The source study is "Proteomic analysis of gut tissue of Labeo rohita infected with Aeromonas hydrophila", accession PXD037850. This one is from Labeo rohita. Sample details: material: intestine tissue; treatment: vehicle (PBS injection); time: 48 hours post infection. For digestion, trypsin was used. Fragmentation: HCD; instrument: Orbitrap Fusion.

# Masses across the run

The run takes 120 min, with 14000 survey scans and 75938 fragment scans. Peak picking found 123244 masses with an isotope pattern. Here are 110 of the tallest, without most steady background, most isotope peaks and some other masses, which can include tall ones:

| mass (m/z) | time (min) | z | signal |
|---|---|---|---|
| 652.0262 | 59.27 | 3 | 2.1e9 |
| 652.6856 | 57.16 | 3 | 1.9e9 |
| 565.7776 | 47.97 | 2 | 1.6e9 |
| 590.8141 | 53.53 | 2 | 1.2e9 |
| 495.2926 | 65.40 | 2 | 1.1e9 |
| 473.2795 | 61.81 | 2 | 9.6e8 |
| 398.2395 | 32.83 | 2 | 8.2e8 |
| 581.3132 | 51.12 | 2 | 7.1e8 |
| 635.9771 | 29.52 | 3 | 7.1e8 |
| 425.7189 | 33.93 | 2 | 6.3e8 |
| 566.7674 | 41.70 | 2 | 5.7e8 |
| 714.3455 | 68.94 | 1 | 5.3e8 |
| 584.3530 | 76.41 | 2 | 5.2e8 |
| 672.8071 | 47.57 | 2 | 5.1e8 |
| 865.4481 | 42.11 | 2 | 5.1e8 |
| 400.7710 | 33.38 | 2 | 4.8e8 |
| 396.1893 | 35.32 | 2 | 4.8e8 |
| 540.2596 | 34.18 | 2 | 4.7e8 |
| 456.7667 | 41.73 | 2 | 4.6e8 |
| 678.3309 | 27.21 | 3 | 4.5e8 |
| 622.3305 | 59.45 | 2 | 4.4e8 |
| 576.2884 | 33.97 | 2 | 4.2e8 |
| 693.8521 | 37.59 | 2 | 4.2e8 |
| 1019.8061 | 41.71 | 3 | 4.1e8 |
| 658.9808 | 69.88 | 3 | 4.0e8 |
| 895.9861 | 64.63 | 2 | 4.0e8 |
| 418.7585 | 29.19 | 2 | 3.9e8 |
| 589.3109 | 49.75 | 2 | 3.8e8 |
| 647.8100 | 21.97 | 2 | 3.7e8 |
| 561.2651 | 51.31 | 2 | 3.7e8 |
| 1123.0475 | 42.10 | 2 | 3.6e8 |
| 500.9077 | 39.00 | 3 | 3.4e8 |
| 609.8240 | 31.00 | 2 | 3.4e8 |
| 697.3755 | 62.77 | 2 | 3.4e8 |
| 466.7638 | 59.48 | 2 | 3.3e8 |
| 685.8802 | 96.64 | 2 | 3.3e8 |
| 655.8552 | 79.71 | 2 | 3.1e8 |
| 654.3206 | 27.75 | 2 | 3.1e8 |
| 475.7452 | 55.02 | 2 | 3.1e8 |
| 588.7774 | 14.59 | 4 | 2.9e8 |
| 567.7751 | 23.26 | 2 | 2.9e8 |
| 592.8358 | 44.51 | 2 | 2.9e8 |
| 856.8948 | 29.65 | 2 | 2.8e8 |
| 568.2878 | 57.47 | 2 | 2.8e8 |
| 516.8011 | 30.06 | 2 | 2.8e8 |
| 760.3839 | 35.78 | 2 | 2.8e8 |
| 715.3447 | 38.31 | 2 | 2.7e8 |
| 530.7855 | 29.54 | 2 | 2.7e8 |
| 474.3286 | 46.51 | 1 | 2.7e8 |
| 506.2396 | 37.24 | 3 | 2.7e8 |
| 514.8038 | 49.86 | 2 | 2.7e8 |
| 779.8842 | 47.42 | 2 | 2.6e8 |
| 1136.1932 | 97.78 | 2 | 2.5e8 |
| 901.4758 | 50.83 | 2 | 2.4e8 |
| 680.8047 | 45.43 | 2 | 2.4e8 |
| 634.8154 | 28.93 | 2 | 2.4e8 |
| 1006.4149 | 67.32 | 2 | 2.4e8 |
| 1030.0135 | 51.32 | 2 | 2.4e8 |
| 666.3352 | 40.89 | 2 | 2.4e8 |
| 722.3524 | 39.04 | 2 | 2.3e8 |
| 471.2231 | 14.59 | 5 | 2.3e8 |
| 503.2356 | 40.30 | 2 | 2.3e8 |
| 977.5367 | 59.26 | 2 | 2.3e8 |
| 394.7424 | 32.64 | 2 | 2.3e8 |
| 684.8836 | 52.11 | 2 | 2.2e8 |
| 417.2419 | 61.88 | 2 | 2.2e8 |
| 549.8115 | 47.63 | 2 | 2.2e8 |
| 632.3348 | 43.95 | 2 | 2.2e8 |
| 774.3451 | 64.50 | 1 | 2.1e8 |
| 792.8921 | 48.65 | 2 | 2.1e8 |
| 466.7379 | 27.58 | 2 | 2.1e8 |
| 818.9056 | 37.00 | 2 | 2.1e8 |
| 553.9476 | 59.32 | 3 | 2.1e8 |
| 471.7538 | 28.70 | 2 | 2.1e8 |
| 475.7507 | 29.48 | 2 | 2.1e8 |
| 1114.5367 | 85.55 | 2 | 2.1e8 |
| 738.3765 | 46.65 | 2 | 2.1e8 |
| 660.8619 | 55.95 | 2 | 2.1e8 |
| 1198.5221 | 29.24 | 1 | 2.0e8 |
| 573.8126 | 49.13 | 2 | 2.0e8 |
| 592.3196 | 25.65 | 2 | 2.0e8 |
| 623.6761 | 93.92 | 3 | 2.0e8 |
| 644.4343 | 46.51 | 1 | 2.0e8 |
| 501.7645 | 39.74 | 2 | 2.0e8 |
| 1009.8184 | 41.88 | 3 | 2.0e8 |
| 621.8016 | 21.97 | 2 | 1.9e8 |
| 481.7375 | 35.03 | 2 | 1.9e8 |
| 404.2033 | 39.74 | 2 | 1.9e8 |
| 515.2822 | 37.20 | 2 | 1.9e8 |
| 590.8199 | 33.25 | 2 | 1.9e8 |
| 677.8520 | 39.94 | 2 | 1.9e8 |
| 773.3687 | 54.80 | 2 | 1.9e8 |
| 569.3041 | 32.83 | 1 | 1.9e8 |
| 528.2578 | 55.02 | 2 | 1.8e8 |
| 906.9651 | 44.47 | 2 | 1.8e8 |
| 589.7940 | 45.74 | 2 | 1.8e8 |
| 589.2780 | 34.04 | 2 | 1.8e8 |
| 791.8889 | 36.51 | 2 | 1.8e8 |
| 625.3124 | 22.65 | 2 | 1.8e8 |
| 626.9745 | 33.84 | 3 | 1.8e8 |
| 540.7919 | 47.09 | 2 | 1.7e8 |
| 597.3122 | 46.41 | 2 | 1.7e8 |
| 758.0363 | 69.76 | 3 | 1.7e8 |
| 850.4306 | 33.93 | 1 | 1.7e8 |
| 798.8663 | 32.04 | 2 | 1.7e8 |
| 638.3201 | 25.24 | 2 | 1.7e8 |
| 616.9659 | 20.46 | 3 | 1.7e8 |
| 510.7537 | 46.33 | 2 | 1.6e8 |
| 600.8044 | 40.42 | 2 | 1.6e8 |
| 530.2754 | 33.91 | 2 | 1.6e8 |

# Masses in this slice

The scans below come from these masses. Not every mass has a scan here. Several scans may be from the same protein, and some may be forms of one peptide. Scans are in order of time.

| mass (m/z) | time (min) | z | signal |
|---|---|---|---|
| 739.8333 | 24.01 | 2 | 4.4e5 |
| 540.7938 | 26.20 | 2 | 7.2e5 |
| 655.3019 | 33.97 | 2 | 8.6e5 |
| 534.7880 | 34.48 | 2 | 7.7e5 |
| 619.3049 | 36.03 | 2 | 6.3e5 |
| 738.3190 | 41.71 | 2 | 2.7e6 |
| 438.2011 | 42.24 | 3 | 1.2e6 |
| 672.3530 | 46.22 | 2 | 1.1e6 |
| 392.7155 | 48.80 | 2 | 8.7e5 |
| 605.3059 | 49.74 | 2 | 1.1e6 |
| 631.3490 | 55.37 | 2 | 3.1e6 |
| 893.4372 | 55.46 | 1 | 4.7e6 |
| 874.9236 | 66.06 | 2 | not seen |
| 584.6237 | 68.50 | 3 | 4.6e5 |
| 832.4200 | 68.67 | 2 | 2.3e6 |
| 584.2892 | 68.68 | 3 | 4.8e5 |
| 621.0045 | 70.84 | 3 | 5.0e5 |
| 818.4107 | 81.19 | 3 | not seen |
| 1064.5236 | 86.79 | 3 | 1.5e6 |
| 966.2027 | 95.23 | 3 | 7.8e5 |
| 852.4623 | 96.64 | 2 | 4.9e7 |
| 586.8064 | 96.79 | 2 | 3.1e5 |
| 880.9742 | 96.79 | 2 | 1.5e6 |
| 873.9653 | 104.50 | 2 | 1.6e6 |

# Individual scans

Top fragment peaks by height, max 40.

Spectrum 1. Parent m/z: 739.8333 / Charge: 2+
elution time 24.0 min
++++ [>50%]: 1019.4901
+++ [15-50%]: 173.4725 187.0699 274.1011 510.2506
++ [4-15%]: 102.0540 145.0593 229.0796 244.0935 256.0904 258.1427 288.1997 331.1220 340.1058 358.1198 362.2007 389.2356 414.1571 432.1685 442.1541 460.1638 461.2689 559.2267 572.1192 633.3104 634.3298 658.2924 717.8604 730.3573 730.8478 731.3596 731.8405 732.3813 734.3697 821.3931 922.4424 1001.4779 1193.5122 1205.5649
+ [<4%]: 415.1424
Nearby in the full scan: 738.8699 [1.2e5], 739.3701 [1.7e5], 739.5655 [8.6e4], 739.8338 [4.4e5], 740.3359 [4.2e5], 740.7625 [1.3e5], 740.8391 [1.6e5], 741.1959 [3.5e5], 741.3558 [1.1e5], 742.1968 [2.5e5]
Candidate peptides:
  SGEGEPTSTGDVSQK	secure, 99%
Protein: Single-stranded DNA-binding protein, mitochondrial (H4Q32_021914, A0ABQ8MSL7)
Assigned peaks: 362.2007 is y3 | 461.2689 is y4 | 633.3104 is y6 | 734.3697 is y7 | 821.3931 is y8 | 922.4424 is y9 | 1019.4901 is y10 | 510.2506 is y10++ | 1205.5649 is y12 | 145.0593 is b2 | 274.1011 is b3 | 331.1220 is b4 | 460.1638 is b5 | 258.1427 is y2-NH3 | 1001.4779 is y10-H2O | 256.0904 is b3-H2O | 442.1541 is b5-H2O | 432.1685 is a5 | 187.0699 is int(GE) | 102.0540 is immonium E

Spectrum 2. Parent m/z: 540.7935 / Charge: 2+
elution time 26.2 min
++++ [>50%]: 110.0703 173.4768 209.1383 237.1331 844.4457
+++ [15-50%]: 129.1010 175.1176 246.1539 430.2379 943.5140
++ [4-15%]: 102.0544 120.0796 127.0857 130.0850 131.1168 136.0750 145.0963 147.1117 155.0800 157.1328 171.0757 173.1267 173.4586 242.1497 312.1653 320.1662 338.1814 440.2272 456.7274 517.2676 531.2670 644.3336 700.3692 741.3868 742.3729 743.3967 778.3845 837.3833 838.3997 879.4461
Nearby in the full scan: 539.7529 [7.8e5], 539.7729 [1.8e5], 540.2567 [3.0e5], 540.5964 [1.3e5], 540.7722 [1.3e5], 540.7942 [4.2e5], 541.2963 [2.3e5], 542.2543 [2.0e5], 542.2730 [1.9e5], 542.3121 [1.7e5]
Candidate peptides:
  HVTAAIPESR	favoured, 70%
Protein: Protein piccolo (H4Q32_024354, A0ABQ8LYL9), if the peptide is right
Assigned peaks: 175.1176 is y1 | 743.3967 is y7 | 844.4457 is y8 | 943.5140 is y9 | 237.1331 is b2 | 338.1814 is b3 | 320.1662 is b3-H2O | 209.1383 is a2 | 102.0544 is immonium E | 110.0703 is immonium H

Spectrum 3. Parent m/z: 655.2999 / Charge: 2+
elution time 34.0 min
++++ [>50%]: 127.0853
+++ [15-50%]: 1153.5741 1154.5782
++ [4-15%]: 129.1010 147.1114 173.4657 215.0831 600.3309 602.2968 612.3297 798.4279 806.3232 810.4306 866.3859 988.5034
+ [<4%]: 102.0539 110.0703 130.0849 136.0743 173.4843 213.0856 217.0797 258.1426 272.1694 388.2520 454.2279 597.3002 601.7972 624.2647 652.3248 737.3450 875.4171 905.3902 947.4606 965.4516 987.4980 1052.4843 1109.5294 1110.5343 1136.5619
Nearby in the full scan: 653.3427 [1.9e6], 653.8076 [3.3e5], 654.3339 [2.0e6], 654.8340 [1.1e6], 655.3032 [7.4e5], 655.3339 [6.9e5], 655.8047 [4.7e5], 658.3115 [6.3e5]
Candidate peptides:
  AGESVEITC[Carbamidomethyl]SEK	probable, 90%
Protein: Complement factor H (H4Q32_027132, A0ABQ8L387)
Assigned peaks: 147.1114 is y1 | 624.2647 is y5 | 737.3450 is y6 | 866.3859 is y7 | 965.4516 is y8 | 1052.4843 is y9 | 129.1010 is y1-H2O | 130.0849 is y1-NH3 | 258.1426 is y2-H2O | 102.0539 is immonium E

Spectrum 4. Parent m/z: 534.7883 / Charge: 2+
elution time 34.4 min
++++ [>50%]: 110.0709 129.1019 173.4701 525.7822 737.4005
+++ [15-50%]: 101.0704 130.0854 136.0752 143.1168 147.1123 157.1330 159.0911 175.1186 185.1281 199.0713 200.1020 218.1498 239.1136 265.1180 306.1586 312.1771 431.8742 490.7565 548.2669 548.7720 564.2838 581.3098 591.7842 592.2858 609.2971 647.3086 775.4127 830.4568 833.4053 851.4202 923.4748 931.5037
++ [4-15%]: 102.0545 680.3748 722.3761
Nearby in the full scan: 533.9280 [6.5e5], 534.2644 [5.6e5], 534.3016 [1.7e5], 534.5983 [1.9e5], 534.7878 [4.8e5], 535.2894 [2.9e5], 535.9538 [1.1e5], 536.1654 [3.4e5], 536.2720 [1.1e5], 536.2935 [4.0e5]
Candidate peptides:
  HTVGDVLEAK	secure, 99%
Protein: Inosine-5'-monophosphate dehydrogenase (IMPDH, A0ABQ8MRC5)
Assigned peaks: 147.1123 is y1 | 218.1498 is y2 | 830.4568 is y8 | 931.5037 is y9 | 239.1136 is b2 | 609.2971 is b6 | 722.3761 is b7 | 851.4202 is b8 | 129.1019 is y1-H2O | 130.0854 is y1-NH3 | 833.4053 is b8-H2O | 525.7822 is precursor-H2O++ | 102.0545 is immonium E | 110.0709 is immonium H

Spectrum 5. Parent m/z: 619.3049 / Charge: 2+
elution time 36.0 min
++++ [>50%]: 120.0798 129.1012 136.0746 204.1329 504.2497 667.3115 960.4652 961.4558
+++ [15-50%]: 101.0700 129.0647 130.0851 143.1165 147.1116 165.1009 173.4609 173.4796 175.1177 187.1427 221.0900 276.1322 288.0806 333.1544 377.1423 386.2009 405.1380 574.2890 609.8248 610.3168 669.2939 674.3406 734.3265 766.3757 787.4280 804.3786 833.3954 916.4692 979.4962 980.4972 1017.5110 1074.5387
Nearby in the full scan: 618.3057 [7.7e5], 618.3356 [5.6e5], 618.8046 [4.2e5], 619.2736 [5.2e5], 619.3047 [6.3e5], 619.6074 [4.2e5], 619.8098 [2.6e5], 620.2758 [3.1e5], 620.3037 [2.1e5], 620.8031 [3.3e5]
Candidate peptides:
  YGTELNQGEVK	secure, 99%
Protein: Striatin-3 (H4Q32_011123, A0ABQ8LVG8)
Assigned peaks: 147.1116 is y1 | 674.3406 is y6 | 787.4280 is y7 | 916.4692 is y8 | 1017.5110 is y9 | 1074.5387 is y10 | 221.0900 is b2 | 129.1012 is y1-H2O | 130.0851 is y1-NH3 | 101.0700 is immonium Q | 136.0746 is immonium Y

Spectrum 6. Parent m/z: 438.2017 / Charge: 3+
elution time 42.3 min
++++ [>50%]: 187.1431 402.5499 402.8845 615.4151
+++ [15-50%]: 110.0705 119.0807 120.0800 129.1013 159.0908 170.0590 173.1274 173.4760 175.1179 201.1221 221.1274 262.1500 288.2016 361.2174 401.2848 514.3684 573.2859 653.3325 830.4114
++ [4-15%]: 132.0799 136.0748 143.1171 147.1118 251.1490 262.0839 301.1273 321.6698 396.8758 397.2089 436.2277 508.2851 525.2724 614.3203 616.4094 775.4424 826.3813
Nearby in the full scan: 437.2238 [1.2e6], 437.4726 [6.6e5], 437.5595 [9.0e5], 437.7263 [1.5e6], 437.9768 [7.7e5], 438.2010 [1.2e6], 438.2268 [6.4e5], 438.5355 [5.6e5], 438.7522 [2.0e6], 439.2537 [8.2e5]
Candidate peptides:
  WYHTGC[Carbamidomethyl]FVSR	secure, 99%
Protein: Poly [ADP-ribose] polymerase 1 (ROHU_023075, A0A498MS25)
Assigned peaks: 175.1179 is y1 | 262.1500 is y2 | 361.2174 is y3 | 508.2851 is y4 | 826.3813 is y7 | 110.0705 is immonium H | 120.0800 is immonium F | 136.0748 is immonium Y | 159.0908 is immonium W

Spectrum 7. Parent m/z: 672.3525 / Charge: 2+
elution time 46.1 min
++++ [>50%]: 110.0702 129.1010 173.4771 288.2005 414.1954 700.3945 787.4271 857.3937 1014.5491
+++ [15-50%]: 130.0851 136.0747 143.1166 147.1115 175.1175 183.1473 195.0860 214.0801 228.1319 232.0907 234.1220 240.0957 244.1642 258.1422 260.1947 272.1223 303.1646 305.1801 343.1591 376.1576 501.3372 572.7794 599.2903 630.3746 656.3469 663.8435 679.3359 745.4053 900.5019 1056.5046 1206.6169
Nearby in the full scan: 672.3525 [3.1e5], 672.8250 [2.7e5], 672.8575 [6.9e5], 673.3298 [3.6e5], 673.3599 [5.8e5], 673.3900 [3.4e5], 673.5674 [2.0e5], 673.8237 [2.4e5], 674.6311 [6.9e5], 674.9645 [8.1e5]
Candidate peptides:
  HGFSGIPITETGK	probable, 90%
Protein: Inosine-5'-monophosphate dehydrogenase (IMPDH, A0ABQ8MRC5)
Assigned peaks: 147.1115 is y1 | 305.1801 is y3 | 745.4053 is y7 | 1206.6169 is y12 | 195.0860 is b2 | 599.2903 is b6 | 129.1010 is y1-H2O | 130.0851 is y1-NH3 | 258.1422 is int(SGI) | 110.0702 is immonium H

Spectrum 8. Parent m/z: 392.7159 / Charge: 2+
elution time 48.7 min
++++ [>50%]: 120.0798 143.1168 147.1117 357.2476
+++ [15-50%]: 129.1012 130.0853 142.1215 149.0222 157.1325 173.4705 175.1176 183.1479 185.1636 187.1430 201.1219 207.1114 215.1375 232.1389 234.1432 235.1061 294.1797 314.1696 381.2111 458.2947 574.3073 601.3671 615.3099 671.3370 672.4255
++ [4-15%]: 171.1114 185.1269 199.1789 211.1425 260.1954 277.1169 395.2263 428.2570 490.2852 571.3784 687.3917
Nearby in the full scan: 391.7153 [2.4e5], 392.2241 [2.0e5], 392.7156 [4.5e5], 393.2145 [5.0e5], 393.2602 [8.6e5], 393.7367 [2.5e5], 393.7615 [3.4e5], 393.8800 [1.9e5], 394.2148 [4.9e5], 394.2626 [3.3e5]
Candidate peptides: unassigned

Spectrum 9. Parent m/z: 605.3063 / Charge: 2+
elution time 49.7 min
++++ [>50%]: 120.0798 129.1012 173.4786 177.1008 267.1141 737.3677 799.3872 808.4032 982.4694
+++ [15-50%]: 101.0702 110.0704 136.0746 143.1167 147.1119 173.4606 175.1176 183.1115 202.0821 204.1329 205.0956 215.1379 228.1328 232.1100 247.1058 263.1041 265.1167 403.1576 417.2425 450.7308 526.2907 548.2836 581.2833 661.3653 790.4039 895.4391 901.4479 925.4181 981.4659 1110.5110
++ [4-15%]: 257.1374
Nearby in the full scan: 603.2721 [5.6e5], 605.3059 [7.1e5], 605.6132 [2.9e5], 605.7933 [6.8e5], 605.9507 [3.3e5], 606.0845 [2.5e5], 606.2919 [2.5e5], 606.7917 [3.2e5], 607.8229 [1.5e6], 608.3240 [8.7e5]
Candidate peptides:
  LNSSAGVC[Carbamidomethyl]VFR	secure, 99%
Protein: Sorting nexin-5-like protein (ROHU_011736, A0A498LIM0)
Assigned peaks: 175.1176 is y1 | 581.2833 is y4 | 737.3677 is y6 | 808.4032 is y7 | 895.4391 is y8 | 982.4694 is y9 | 228.1328 is b2 | 120.0798 is immonium F

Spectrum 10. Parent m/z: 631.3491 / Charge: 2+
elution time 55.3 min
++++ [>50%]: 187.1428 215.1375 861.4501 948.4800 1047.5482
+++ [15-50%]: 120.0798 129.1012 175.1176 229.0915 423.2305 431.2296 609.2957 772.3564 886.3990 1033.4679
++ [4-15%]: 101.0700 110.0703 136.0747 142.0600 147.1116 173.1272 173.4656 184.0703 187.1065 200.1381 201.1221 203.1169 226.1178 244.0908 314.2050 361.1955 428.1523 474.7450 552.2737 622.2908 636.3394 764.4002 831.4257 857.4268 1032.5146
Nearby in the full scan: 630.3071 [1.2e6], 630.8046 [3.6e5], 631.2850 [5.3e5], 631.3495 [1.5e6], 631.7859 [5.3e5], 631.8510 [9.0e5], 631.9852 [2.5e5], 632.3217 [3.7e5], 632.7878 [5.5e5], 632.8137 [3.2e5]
Candidate peptides:
  TIVSPQNVTFR	secure, 99%
Protein: palmitoyl-protein hydrolase (ROHU_036458, A0A498MX46)
Assigned peaks: 175.1176 is y1 | 423.2305 is y3 | 636.3394 is y5 | 764.4002 is y6 | 861.4501 is y7 | 431.2296 is y7++ | 948.4800 is y8 | 474.7450 is y8++ | 1047.5482 is y9 | 215.1375 is b2 | 314.2050 is b3 | 187.1428 is a2 | 173.1272 is int(VT-CO) | 187.1065 is int(VS) | 201.1221 is int(VT) | 226.1178 is int(PQ) | 101.0700 is immonium Q | 120.0798 is immonium F

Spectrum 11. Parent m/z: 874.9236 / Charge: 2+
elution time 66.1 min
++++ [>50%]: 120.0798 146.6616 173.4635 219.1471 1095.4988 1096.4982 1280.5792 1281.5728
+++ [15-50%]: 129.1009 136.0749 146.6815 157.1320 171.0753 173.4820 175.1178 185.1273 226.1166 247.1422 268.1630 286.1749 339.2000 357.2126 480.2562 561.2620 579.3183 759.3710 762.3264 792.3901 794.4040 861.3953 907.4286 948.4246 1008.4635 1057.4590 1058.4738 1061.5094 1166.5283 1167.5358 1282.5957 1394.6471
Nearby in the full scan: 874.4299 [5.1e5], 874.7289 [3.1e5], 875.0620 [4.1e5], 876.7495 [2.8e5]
Candidate peptides: no peptide assigned

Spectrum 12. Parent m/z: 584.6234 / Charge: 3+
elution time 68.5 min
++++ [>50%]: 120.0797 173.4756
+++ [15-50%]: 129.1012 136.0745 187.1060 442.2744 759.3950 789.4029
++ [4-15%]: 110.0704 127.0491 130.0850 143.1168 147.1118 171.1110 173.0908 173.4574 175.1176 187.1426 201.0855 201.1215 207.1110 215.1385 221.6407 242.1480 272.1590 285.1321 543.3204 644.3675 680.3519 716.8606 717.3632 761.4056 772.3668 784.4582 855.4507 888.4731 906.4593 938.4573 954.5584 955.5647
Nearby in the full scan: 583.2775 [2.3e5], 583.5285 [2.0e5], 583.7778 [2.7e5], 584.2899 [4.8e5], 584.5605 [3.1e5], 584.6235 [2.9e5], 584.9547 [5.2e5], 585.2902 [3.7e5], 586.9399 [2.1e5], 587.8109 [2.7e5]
Candidate peptides:
  FHTPQSFFDTTPIGR picked at isotope +1	secure, 99%
Protein: Canalicular multispecific organic anion transporter 2 isoform X2 (ROHU_017126, A0A498NHF5)
Assigned peaks: 175.1176 is y1 | 442.2744 is y4 | 221.6407 is y4++ | 543.3204 is y5 | 644.3675 is y6 | 759.3950 is y7 | 906.4593 is y8 | 285.1321 is b2 | 143.1168 is int(IG-CO) | 171.1110 is int(IG) | 110.0704 is immonium H | 120.0797 is immonium F

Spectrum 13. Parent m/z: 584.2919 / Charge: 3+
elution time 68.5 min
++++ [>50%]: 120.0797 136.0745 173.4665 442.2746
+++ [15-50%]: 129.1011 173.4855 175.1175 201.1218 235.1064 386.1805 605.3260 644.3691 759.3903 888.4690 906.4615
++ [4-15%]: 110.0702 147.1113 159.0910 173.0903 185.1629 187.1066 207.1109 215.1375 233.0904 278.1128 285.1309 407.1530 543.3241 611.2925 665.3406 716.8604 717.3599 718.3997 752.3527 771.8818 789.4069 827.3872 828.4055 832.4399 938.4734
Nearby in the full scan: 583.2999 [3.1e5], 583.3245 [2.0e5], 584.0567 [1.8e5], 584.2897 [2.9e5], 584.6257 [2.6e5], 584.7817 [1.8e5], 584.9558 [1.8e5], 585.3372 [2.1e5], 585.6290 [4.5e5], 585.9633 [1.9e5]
Candidate peptides:
  FHTPQSFFDTTPIGR	secure, 99%
Protein: Canalicular multispecific organic anion transporter 2 isoform X2 (ROHU_017126, A0A498NHF5)
Assigned peaks: 175.1175 is y1 | 442.2746 is y4 | 543.3241 is y5 | 644.3691 is y6 | 759.3903 is y7 | 906.4615 is y8 | 285.1309 is b2 | 386.1805 is b3 | 611.2925 is b5 | 827.3872 is b7-H2O | 207.1109 is int(SF-CO) | 235.1064 is int(SF) | 110.0702 is immonium H | 120.0797 is immonium F

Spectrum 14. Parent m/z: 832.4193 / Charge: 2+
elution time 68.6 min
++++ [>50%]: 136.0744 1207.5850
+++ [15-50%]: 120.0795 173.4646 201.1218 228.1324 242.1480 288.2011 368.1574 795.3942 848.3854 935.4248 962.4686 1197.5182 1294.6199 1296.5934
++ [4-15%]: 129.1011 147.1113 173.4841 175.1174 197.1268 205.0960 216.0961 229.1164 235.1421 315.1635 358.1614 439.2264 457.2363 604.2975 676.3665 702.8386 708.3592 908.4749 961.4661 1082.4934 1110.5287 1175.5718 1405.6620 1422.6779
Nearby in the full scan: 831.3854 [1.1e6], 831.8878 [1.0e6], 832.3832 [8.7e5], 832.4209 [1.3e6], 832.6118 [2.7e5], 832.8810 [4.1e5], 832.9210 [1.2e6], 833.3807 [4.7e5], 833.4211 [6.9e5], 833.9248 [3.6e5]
Candidate peptides:
  AAVQSPSDISGFTDLR	secure, 99%
Protein: Poly [ADP-ribose] polymerase 1 (ROHU_023075, A0A498MS25)
Assigned peaks: 175.1174 is y1 | 288.2011 is y2 | 708.3592 is y6 | 795.3942 is y7 | 908.4749 is y8 | 1110.5287 is y10 | 1207.5850 is y11 | 604.2975 is y11++ | 1294.6199 is y12 | 1422.6779 is y13 | 242.1480 is b3 | 457.2363 is b5 | 702.8386 is y13-H2O++ | 439.2264 is b5-H2O | 201.1218 is int(IS) | 216.0961 is int(QS) | 228.1324 is int(VQ) | 229.1164 is int(DI) | 315.1635 is int(VQS) | 120.0795 is immonium F
Looks chimeric with: FGYVDFSSEEEVQK/2 at m/z 832.38, with 147.1113 is y1 | 205.0960 is b2 | 368.1574 is b3 | 935.4248 is y8 | 1082.4934 is y9 | 1197.5182 is y10 | 1296.5934 is y11

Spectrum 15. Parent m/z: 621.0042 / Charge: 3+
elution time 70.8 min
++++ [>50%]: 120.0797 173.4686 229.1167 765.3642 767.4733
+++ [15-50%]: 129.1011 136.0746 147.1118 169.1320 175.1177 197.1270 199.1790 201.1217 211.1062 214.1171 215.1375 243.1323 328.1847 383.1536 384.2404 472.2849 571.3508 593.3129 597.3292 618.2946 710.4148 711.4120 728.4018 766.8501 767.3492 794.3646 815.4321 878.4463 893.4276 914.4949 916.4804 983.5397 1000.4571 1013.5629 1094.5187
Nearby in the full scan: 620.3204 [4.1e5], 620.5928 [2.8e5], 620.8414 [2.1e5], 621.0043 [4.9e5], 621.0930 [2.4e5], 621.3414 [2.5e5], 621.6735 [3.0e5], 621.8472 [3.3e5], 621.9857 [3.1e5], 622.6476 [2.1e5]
Candidate peptides:
  RFEQGFITDPVVLSPR	probable, 90%
Protein: Inosine-5'-monophosphate dehydrogenase (IMPDH, A0ABQ8MRC5)
Assigned peaks: 175.1177 is y1 | 472.2849 is y4 | 571.3508 is y5 | 767.4733 is y7 | 384.2404 is y7++ | 983.5397 is y9 | 618.2946 is b5 | 765.3642 is b6 | 878.4463 is b7 | 1094.5187 is b9 | 120.0797 is immonium F

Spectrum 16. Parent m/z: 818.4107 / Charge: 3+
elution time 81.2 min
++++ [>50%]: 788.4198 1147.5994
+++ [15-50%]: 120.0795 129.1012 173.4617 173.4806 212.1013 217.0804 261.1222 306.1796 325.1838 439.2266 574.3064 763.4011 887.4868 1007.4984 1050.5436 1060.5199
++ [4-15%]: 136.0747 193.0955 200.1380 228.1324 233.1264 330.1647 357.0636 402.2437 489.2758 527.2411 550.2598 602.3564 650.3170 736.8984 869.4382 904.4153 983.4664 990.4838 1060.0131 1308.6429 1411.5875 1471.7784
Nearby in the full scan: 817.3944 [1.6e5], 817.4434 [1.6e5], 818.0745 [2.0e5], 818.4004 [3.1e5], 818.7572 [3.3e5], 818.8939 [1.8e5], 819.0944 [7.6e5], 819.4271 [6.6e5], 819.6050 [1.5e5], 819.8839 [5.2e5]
Candidate peptides: unidentified

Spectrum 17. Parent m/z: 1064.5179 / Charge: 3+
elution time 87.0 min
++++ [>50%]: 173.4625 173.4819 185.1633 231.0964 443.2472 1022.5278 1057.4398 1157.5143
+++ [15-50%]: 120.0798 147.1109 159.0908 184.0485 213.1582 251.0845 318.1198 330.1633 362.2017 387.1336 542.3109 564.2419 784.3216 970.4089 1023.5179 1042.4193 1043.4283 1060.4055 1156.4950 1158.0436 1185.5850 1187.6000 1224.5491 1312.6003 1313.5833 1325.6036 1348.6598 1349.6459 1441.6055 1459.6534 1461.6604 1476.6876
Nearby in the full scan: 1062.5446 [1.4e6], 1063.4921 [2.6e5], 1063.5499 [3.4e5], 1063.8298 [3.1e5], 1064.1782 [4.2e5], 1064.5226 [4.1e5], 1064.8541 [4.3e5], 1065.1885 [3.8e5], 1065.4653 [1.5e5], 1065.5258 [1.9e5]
Candidate peptides: not identified

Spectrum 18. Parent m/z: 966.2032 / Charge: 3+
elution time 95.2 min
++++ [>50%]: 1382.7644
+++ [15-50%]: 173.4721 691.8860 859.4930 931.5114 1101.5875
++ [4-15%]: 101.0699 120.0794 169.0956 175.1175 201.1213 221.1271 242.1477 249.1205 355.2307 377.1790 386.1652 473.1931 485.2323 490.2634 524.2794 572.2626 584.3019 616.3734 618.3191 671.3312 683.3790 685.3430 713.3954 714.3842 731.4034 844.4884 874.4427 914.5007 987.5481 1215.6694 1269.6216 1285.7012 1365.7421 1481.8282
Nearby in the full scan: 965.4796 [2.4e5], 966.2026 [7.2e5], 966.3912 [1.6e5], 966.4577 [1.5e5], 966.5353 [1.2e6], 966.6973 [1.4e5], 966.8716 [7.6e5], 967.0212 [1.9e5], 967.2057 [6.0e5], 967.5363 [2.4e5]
Candidate peptides:
  TFQLQLLSPSSNVVPALNQGSVTQVIR	secure, 99%
Protein: AP-1 complex subunit gamma (ROHU_016711, A0A498NJ31)
Assigned peaks: 175.1175 is y1 | 616.3734 is y5 | 859.4930 is y8 | 987.5481 is y9 | 1101.5875 is y10 | 1285.7012 is y12 | 1382.7644 is y13 | 691.8860 is y13++ | 1481.8282 is y14 | 249.1205 is b2 | 377.1790 is b3 | 490.2634 is b4 | 618.3191 is b5 | 731.4034 is b6 | 844.4884 is b7 | 931.5114 is b8 | 1365.7421 is y13-NH3 | 683.3790 is y13-NH3++ | 713.3954 is b6-H2O | 714.3842 is b6-NH3 | 914.5007 is b8-NH3 | 221.1271 is a2 | 169.0956 is int(PA) | 201.1213 is int(LS) | 242.1477 is int(QL) | 355.2307 is int(LQL) | 386.1652 is int(PSSN) | 485.2323 is int(PSSNV) | 524.2794 is int(PALNQ) | 584.3019 is int(PSSNVV) | 101.0699 is immonium Q | 120.0794 is immonium F

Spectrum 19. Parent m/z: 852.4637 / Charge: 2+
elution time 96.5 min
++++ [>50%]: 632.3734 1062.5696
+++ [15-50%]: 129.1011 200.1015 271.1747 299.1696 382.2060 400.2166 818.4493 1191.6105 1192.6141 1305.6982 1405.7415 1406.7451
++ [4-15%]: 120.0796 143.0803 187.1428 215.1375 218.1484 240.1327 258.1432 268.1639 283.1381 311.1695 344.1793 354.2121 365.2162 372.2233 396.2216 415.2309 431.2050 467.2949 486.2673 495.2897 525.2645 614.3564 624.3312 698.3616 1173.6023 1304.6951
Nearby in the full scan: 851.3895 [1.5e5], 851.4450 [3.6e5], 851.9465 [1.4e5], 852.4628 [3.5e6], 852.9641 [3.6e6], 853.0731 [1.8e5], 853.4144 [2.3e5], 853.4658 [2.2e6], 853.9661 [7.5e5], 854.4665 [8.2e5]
Candidate peptides:
  AAGVTIEPFWPGLFAK	secure, 99%
Protein: Large ribosomal subunit protein P1 (H4Q32_006601, A0ABQ8LS05)
Assigned peaks: 218.1484 is y2 | 365.2162 is y3 | 632.3734 is y6 | 818.4493 is y7 | 1062.5696 is y9 | 1191.6105 is y10 | 1304.6951 is y11 | 1405.7415 is y12 | 143.0803 is b2 | 200.1015 is b3 | 299.1696 is b4 | 400.2166 is b5 | 129.1011 is y1-H2O | 1173.6023 is y10-H2O | 382.2060 is b5-H2O | 495.2897 is b6-H2O | 624.3312 is b7-H2O | 271.1747 is a4 | 372.2233 is a5 | 187.1428 is int(TI-CO) | 215.1375 is int(TI) | 240.1327 is int(GVT-H2O) | 258.1432 is int(GVT) | 268.1639 is int(PGL) | 344.1793 is int(TIE) | 415.2309 is int(PGLF) | 431.2050 is int(PFW) | 486.2673 is int(PGLFA) | 698.3616 is int(PFWPGL) | 120.0796 is immonium F | 1192.6141 is y10 M+1 | 1305.6982 is y11 M+1 | 1406.7451 is y12 M+1

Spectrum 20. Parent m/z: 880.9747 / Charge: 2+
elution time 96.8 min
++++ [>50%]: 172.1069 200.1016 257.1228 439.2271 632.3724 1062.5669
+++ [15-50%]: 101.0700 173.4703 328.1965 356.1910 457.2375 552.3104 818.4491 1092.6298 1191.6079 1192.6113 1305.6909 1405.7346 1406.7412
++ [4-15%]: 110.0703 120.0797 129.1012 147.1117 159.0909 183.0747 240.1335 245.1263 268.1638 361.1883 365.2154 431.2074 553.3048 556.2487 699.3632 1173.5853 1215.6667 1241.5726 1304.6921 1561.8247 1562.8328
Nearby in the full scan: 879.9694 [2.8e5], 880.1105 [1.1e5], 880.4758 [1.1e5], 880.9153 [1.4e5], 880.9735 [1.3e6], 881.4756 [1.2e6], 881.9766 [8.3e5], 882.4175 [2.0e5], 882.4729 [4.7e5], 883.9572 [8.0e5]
Against scan 19, the neutral mass is about 57.02 Da heavier. The peaks in common include scan 19's y3, y6, y7, y9, y10, y11 and y12. Moved by the same mass: that scan's b2 to 200.1016, b3 to 257.1228, b4 to 356.1910, b5 to 457.2375.
Candidate peptides:
  [Carbamidomethyl]-AAGVTIEPFWPGLFAK	favoured, 70%
Protein: Large ribosomal subunit protein P1 (H4Q32_006601, A0ABQ8LS05), if the peptide is right
Assigned peaks: 147.1117 is y1 | 365.2154 is y3 | 632.3724 is y6 | 818.4491 is y7 | 1062.5669 is y9 | 1191.6079 is y10 | 1304.6921 is y11 | 1405.7346 is y12 | 1561.8247 is y14 | 200.1016 is b2 | 257.1228 is b3 | 356.1910 is b4 | 457.2375 is b5 | 699.3632 is b7 | 129.1012 is y1-H2O | 439.2271 is b5-H2O | 552.3104 is b6-H2O | 101.0700 is a1 | 172.1069 is a2 | 328.1965 is a4 | 245.1263 is int(PF) | 268.1638 is int(PGL) | 431.2074 is int(PFW) | 120.0797 is immonium F | 159.0909 is immonium W | 1192.6113 is y10 M+1 | 1305.6909 is y11 M+1 | 1406.7412 is y12 M+1 | 1562.8328 is y14 M+1

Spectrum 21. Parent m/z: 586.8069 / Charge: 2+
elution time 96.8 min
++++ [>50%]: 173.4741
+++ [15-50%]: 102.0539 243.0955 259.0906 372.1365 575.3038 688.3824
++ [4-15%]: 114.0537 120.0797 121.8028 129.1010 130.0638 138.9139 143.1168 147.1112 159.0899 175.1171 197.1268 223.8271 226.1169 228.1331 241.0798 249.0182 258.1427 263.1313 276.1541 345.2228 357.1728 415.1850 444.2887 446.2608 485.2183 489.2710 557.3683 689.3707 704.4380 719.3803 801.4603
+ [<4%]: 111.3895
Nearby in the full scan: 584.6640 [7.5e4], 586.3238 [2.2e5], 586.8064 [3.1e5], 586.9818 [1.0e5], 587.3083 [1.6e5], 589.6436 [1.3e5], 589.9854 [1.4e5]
Candidate peptides:
  [Acetyl]-AEEILEAVEK	secure, 99%
Protein: palmitoyl-protein hydrolase (ROHU_036458, A0A498MX46)
Assigned peaks: 147.1112 is y1 | 276.1541 is y2 | 446.2608 is y4 | 575.3038 is y5 | 688.3824 is y6 | 801.4603 is y7 | 114.0537 is b1 | 243.0955 is b2 | 372.1365 is b3 | 485.2183 is b4 | 129.1010 is y1-H2O | 258.1427 is y2-H2O | 102.0539 is immonium E

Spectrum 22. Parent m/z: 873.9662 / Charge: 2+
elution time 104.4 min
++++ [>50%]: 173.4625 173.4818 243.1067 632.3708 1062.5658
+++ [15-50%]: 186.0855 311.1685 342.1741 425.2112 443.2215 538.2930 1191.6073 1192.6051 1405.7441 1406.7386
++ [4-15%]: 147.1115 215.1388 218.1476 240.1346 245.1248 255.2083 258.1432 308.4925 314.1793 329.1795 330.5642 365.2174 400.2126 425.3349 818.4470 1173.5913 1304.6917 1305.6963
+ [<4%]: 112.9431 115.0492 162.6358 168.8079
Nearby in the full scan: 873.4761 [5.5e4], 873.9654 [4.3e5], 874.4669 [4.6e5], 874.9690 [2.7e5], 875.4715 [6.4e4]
Against scan 19, this peptide measures about 43.00 Da heavier. Shared peaks include that scan's y2, y3, y6, y7, y9, y10, y11 and y12. Shifted by that mass: scan 19's b2 to 186.0855, b3 to 243.1067, b4 to 342.1741, b5 to 443.2215.
Candidate peptides:
  [Carbamyl]-AAGVTIEPFWPGLFAK	probable, 90%
Protein: Large ribosomal subunit protein P1 (H4Q32_006601, A0ABQ8LS05)
Assigned peaks: 147.1115 is y1 | 218.1476 is y2 | 365.2174 is y3 | 632.3708 is y6 | 818.4470 is y7 | 1062.5658 is y9 | 1191.6073 is y10 | 1304.6917 is y11 | 1405.7441 is y12 | 115.0492 is b1 | 186.0855 is b2 | 243.1067 is b3 | 342.1741 is b4 | 443.2215 is b5 | 1173.5913 is y10-H2O | 425.2112 is b5-H2O | 538.2930 is b6-H2O | 314.1793 is a4 | 215.1388 is int(TI) | 245.1248 is int(PF) | 258.1432 is int(GVT) | 329.1795 is int(AGVT) | 1192.6051 is y10 M+1 | 1305.6963 is y11 M+1 | 1406.7386 is y12 M+1

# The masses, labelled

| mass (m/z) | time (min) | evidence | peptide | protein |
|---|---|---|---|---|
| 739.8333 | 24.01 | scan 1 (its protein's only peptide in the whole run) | SGEGEPTSTGDVSQK | Single-stranded DNA-binding protein, mitochondrial (A0ABQ8MSL7) (rests on one peptide) |
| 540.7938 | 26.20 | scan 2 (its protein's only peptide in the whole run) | HVTAAIPESR (uncertain) | Protein piccolo (A0ABQ8LYL9), if the peptide is right (rests on one peptide) |
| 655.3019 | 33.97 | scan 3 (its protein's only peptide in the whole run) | AGESVEITC[Carbamidomethyl]SEK | Complement factor H (A0ABQ8L387) (rests on one peptide) |
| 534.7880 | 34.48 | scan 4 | HTVGDVLEAK | IMPDH |
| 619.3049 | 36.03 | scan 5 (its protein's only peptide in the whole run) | YGTELNQGEVK | Striatin-3 (A0ABQ8LVG8) (rests on one peptide) |
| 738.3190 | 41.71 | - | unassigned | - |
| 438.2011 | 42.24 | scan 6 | WYHTGC[Carbamidomethyl]FVSR | Poly [ADP-ribose] polymerase 1 (A0A498MS25) |
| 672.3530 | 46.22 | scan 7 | HGFSGIPITETGK | IMPDH |
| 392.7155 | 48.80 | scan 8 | unassigned | - |
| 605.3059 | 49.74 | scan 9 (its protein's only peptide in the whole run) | LNSSAGVC[Carbamidomethyl]VFR | Sorting nexin-5-like protein (A0A498LIM0) (rests on one peptide) |
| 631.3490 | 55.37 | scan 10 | TIVSPQNVTFR | palmitoyl-protein hydrolase (A0A498MX46) |
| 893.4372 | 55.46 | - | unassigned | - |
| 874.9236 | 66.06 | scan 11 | unassigned | - |
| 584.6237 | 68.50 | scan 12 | FHTPQSFFDTTPIGR picked at isotope +1 | Canalicular multispecific organic anion transporter 2 isoform X2 (A0A498NHF5) |
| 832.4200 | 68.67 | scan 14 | AAVQSPSDISGFTDLR | Poly [ADP-ribose] polymerase 1 (A0A498MS25) |
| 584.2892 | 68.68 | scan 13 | FHTPQSFFDTTPIGR | Canalicular multispecific organic anion transporter 2 isoform X2 (A0A498NHF5) |
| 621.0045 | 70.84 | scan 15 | RFEQGFITDPVVLSPR | IMPDH |
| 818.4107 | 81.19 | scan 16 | unassigned | - |
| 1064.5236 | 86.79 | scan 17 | unassigned | - |
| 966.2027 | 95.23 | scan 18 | TFQLQLLSPSSNVVPALNQGSVTQVIR | AP-1 complex subunit gamma (A0A498NJ31) |
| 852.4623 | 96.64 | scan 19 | AAGVTIEPFWPGLFAK | Large ribosomal subunit protein P1 (A0ABQ8LS05) |
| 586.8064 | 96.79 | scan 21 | [Acetyl]-AEEILEAVEK | palmitoyl-protein hydrolase (A0A498MX46) |
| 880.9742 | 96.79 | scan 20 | [Carbamidomethyl]-AAGVTIEPFWPGLFAK (uncertain) | Large ribosomal subunit protein P1 (A0ABQ8LS05), if the peptide is right |
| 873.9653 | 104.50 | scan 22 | [Carbamyl]-AAGVTIEPFWPGLFAK | Large ribosomal subunit protein P1 (A0ABQ8LS05) |

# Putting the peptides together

- Scans 4, 7 and 15: 3 peptides of Inosine-5'-monophosphate dehydrogenase (IMPDH, A0ABQ8MRC5). These scans cover residues 283-308 and 311-323 of its 717 residues.
- Scans 6 and 14: 2 peptides of Poly [ADP-ribose] polymerase 1 (ROHU_023075, A0A498MS25). These scans cover residues 62-77 and 157-166 of its 206 residues.
- Scans 10 and 21: 2 peptides of palmitoyl-protein hydrolase (ROHU_036458, A0A498MX46). These scans cover residues 2-11 and 881-891 of its 919 residues.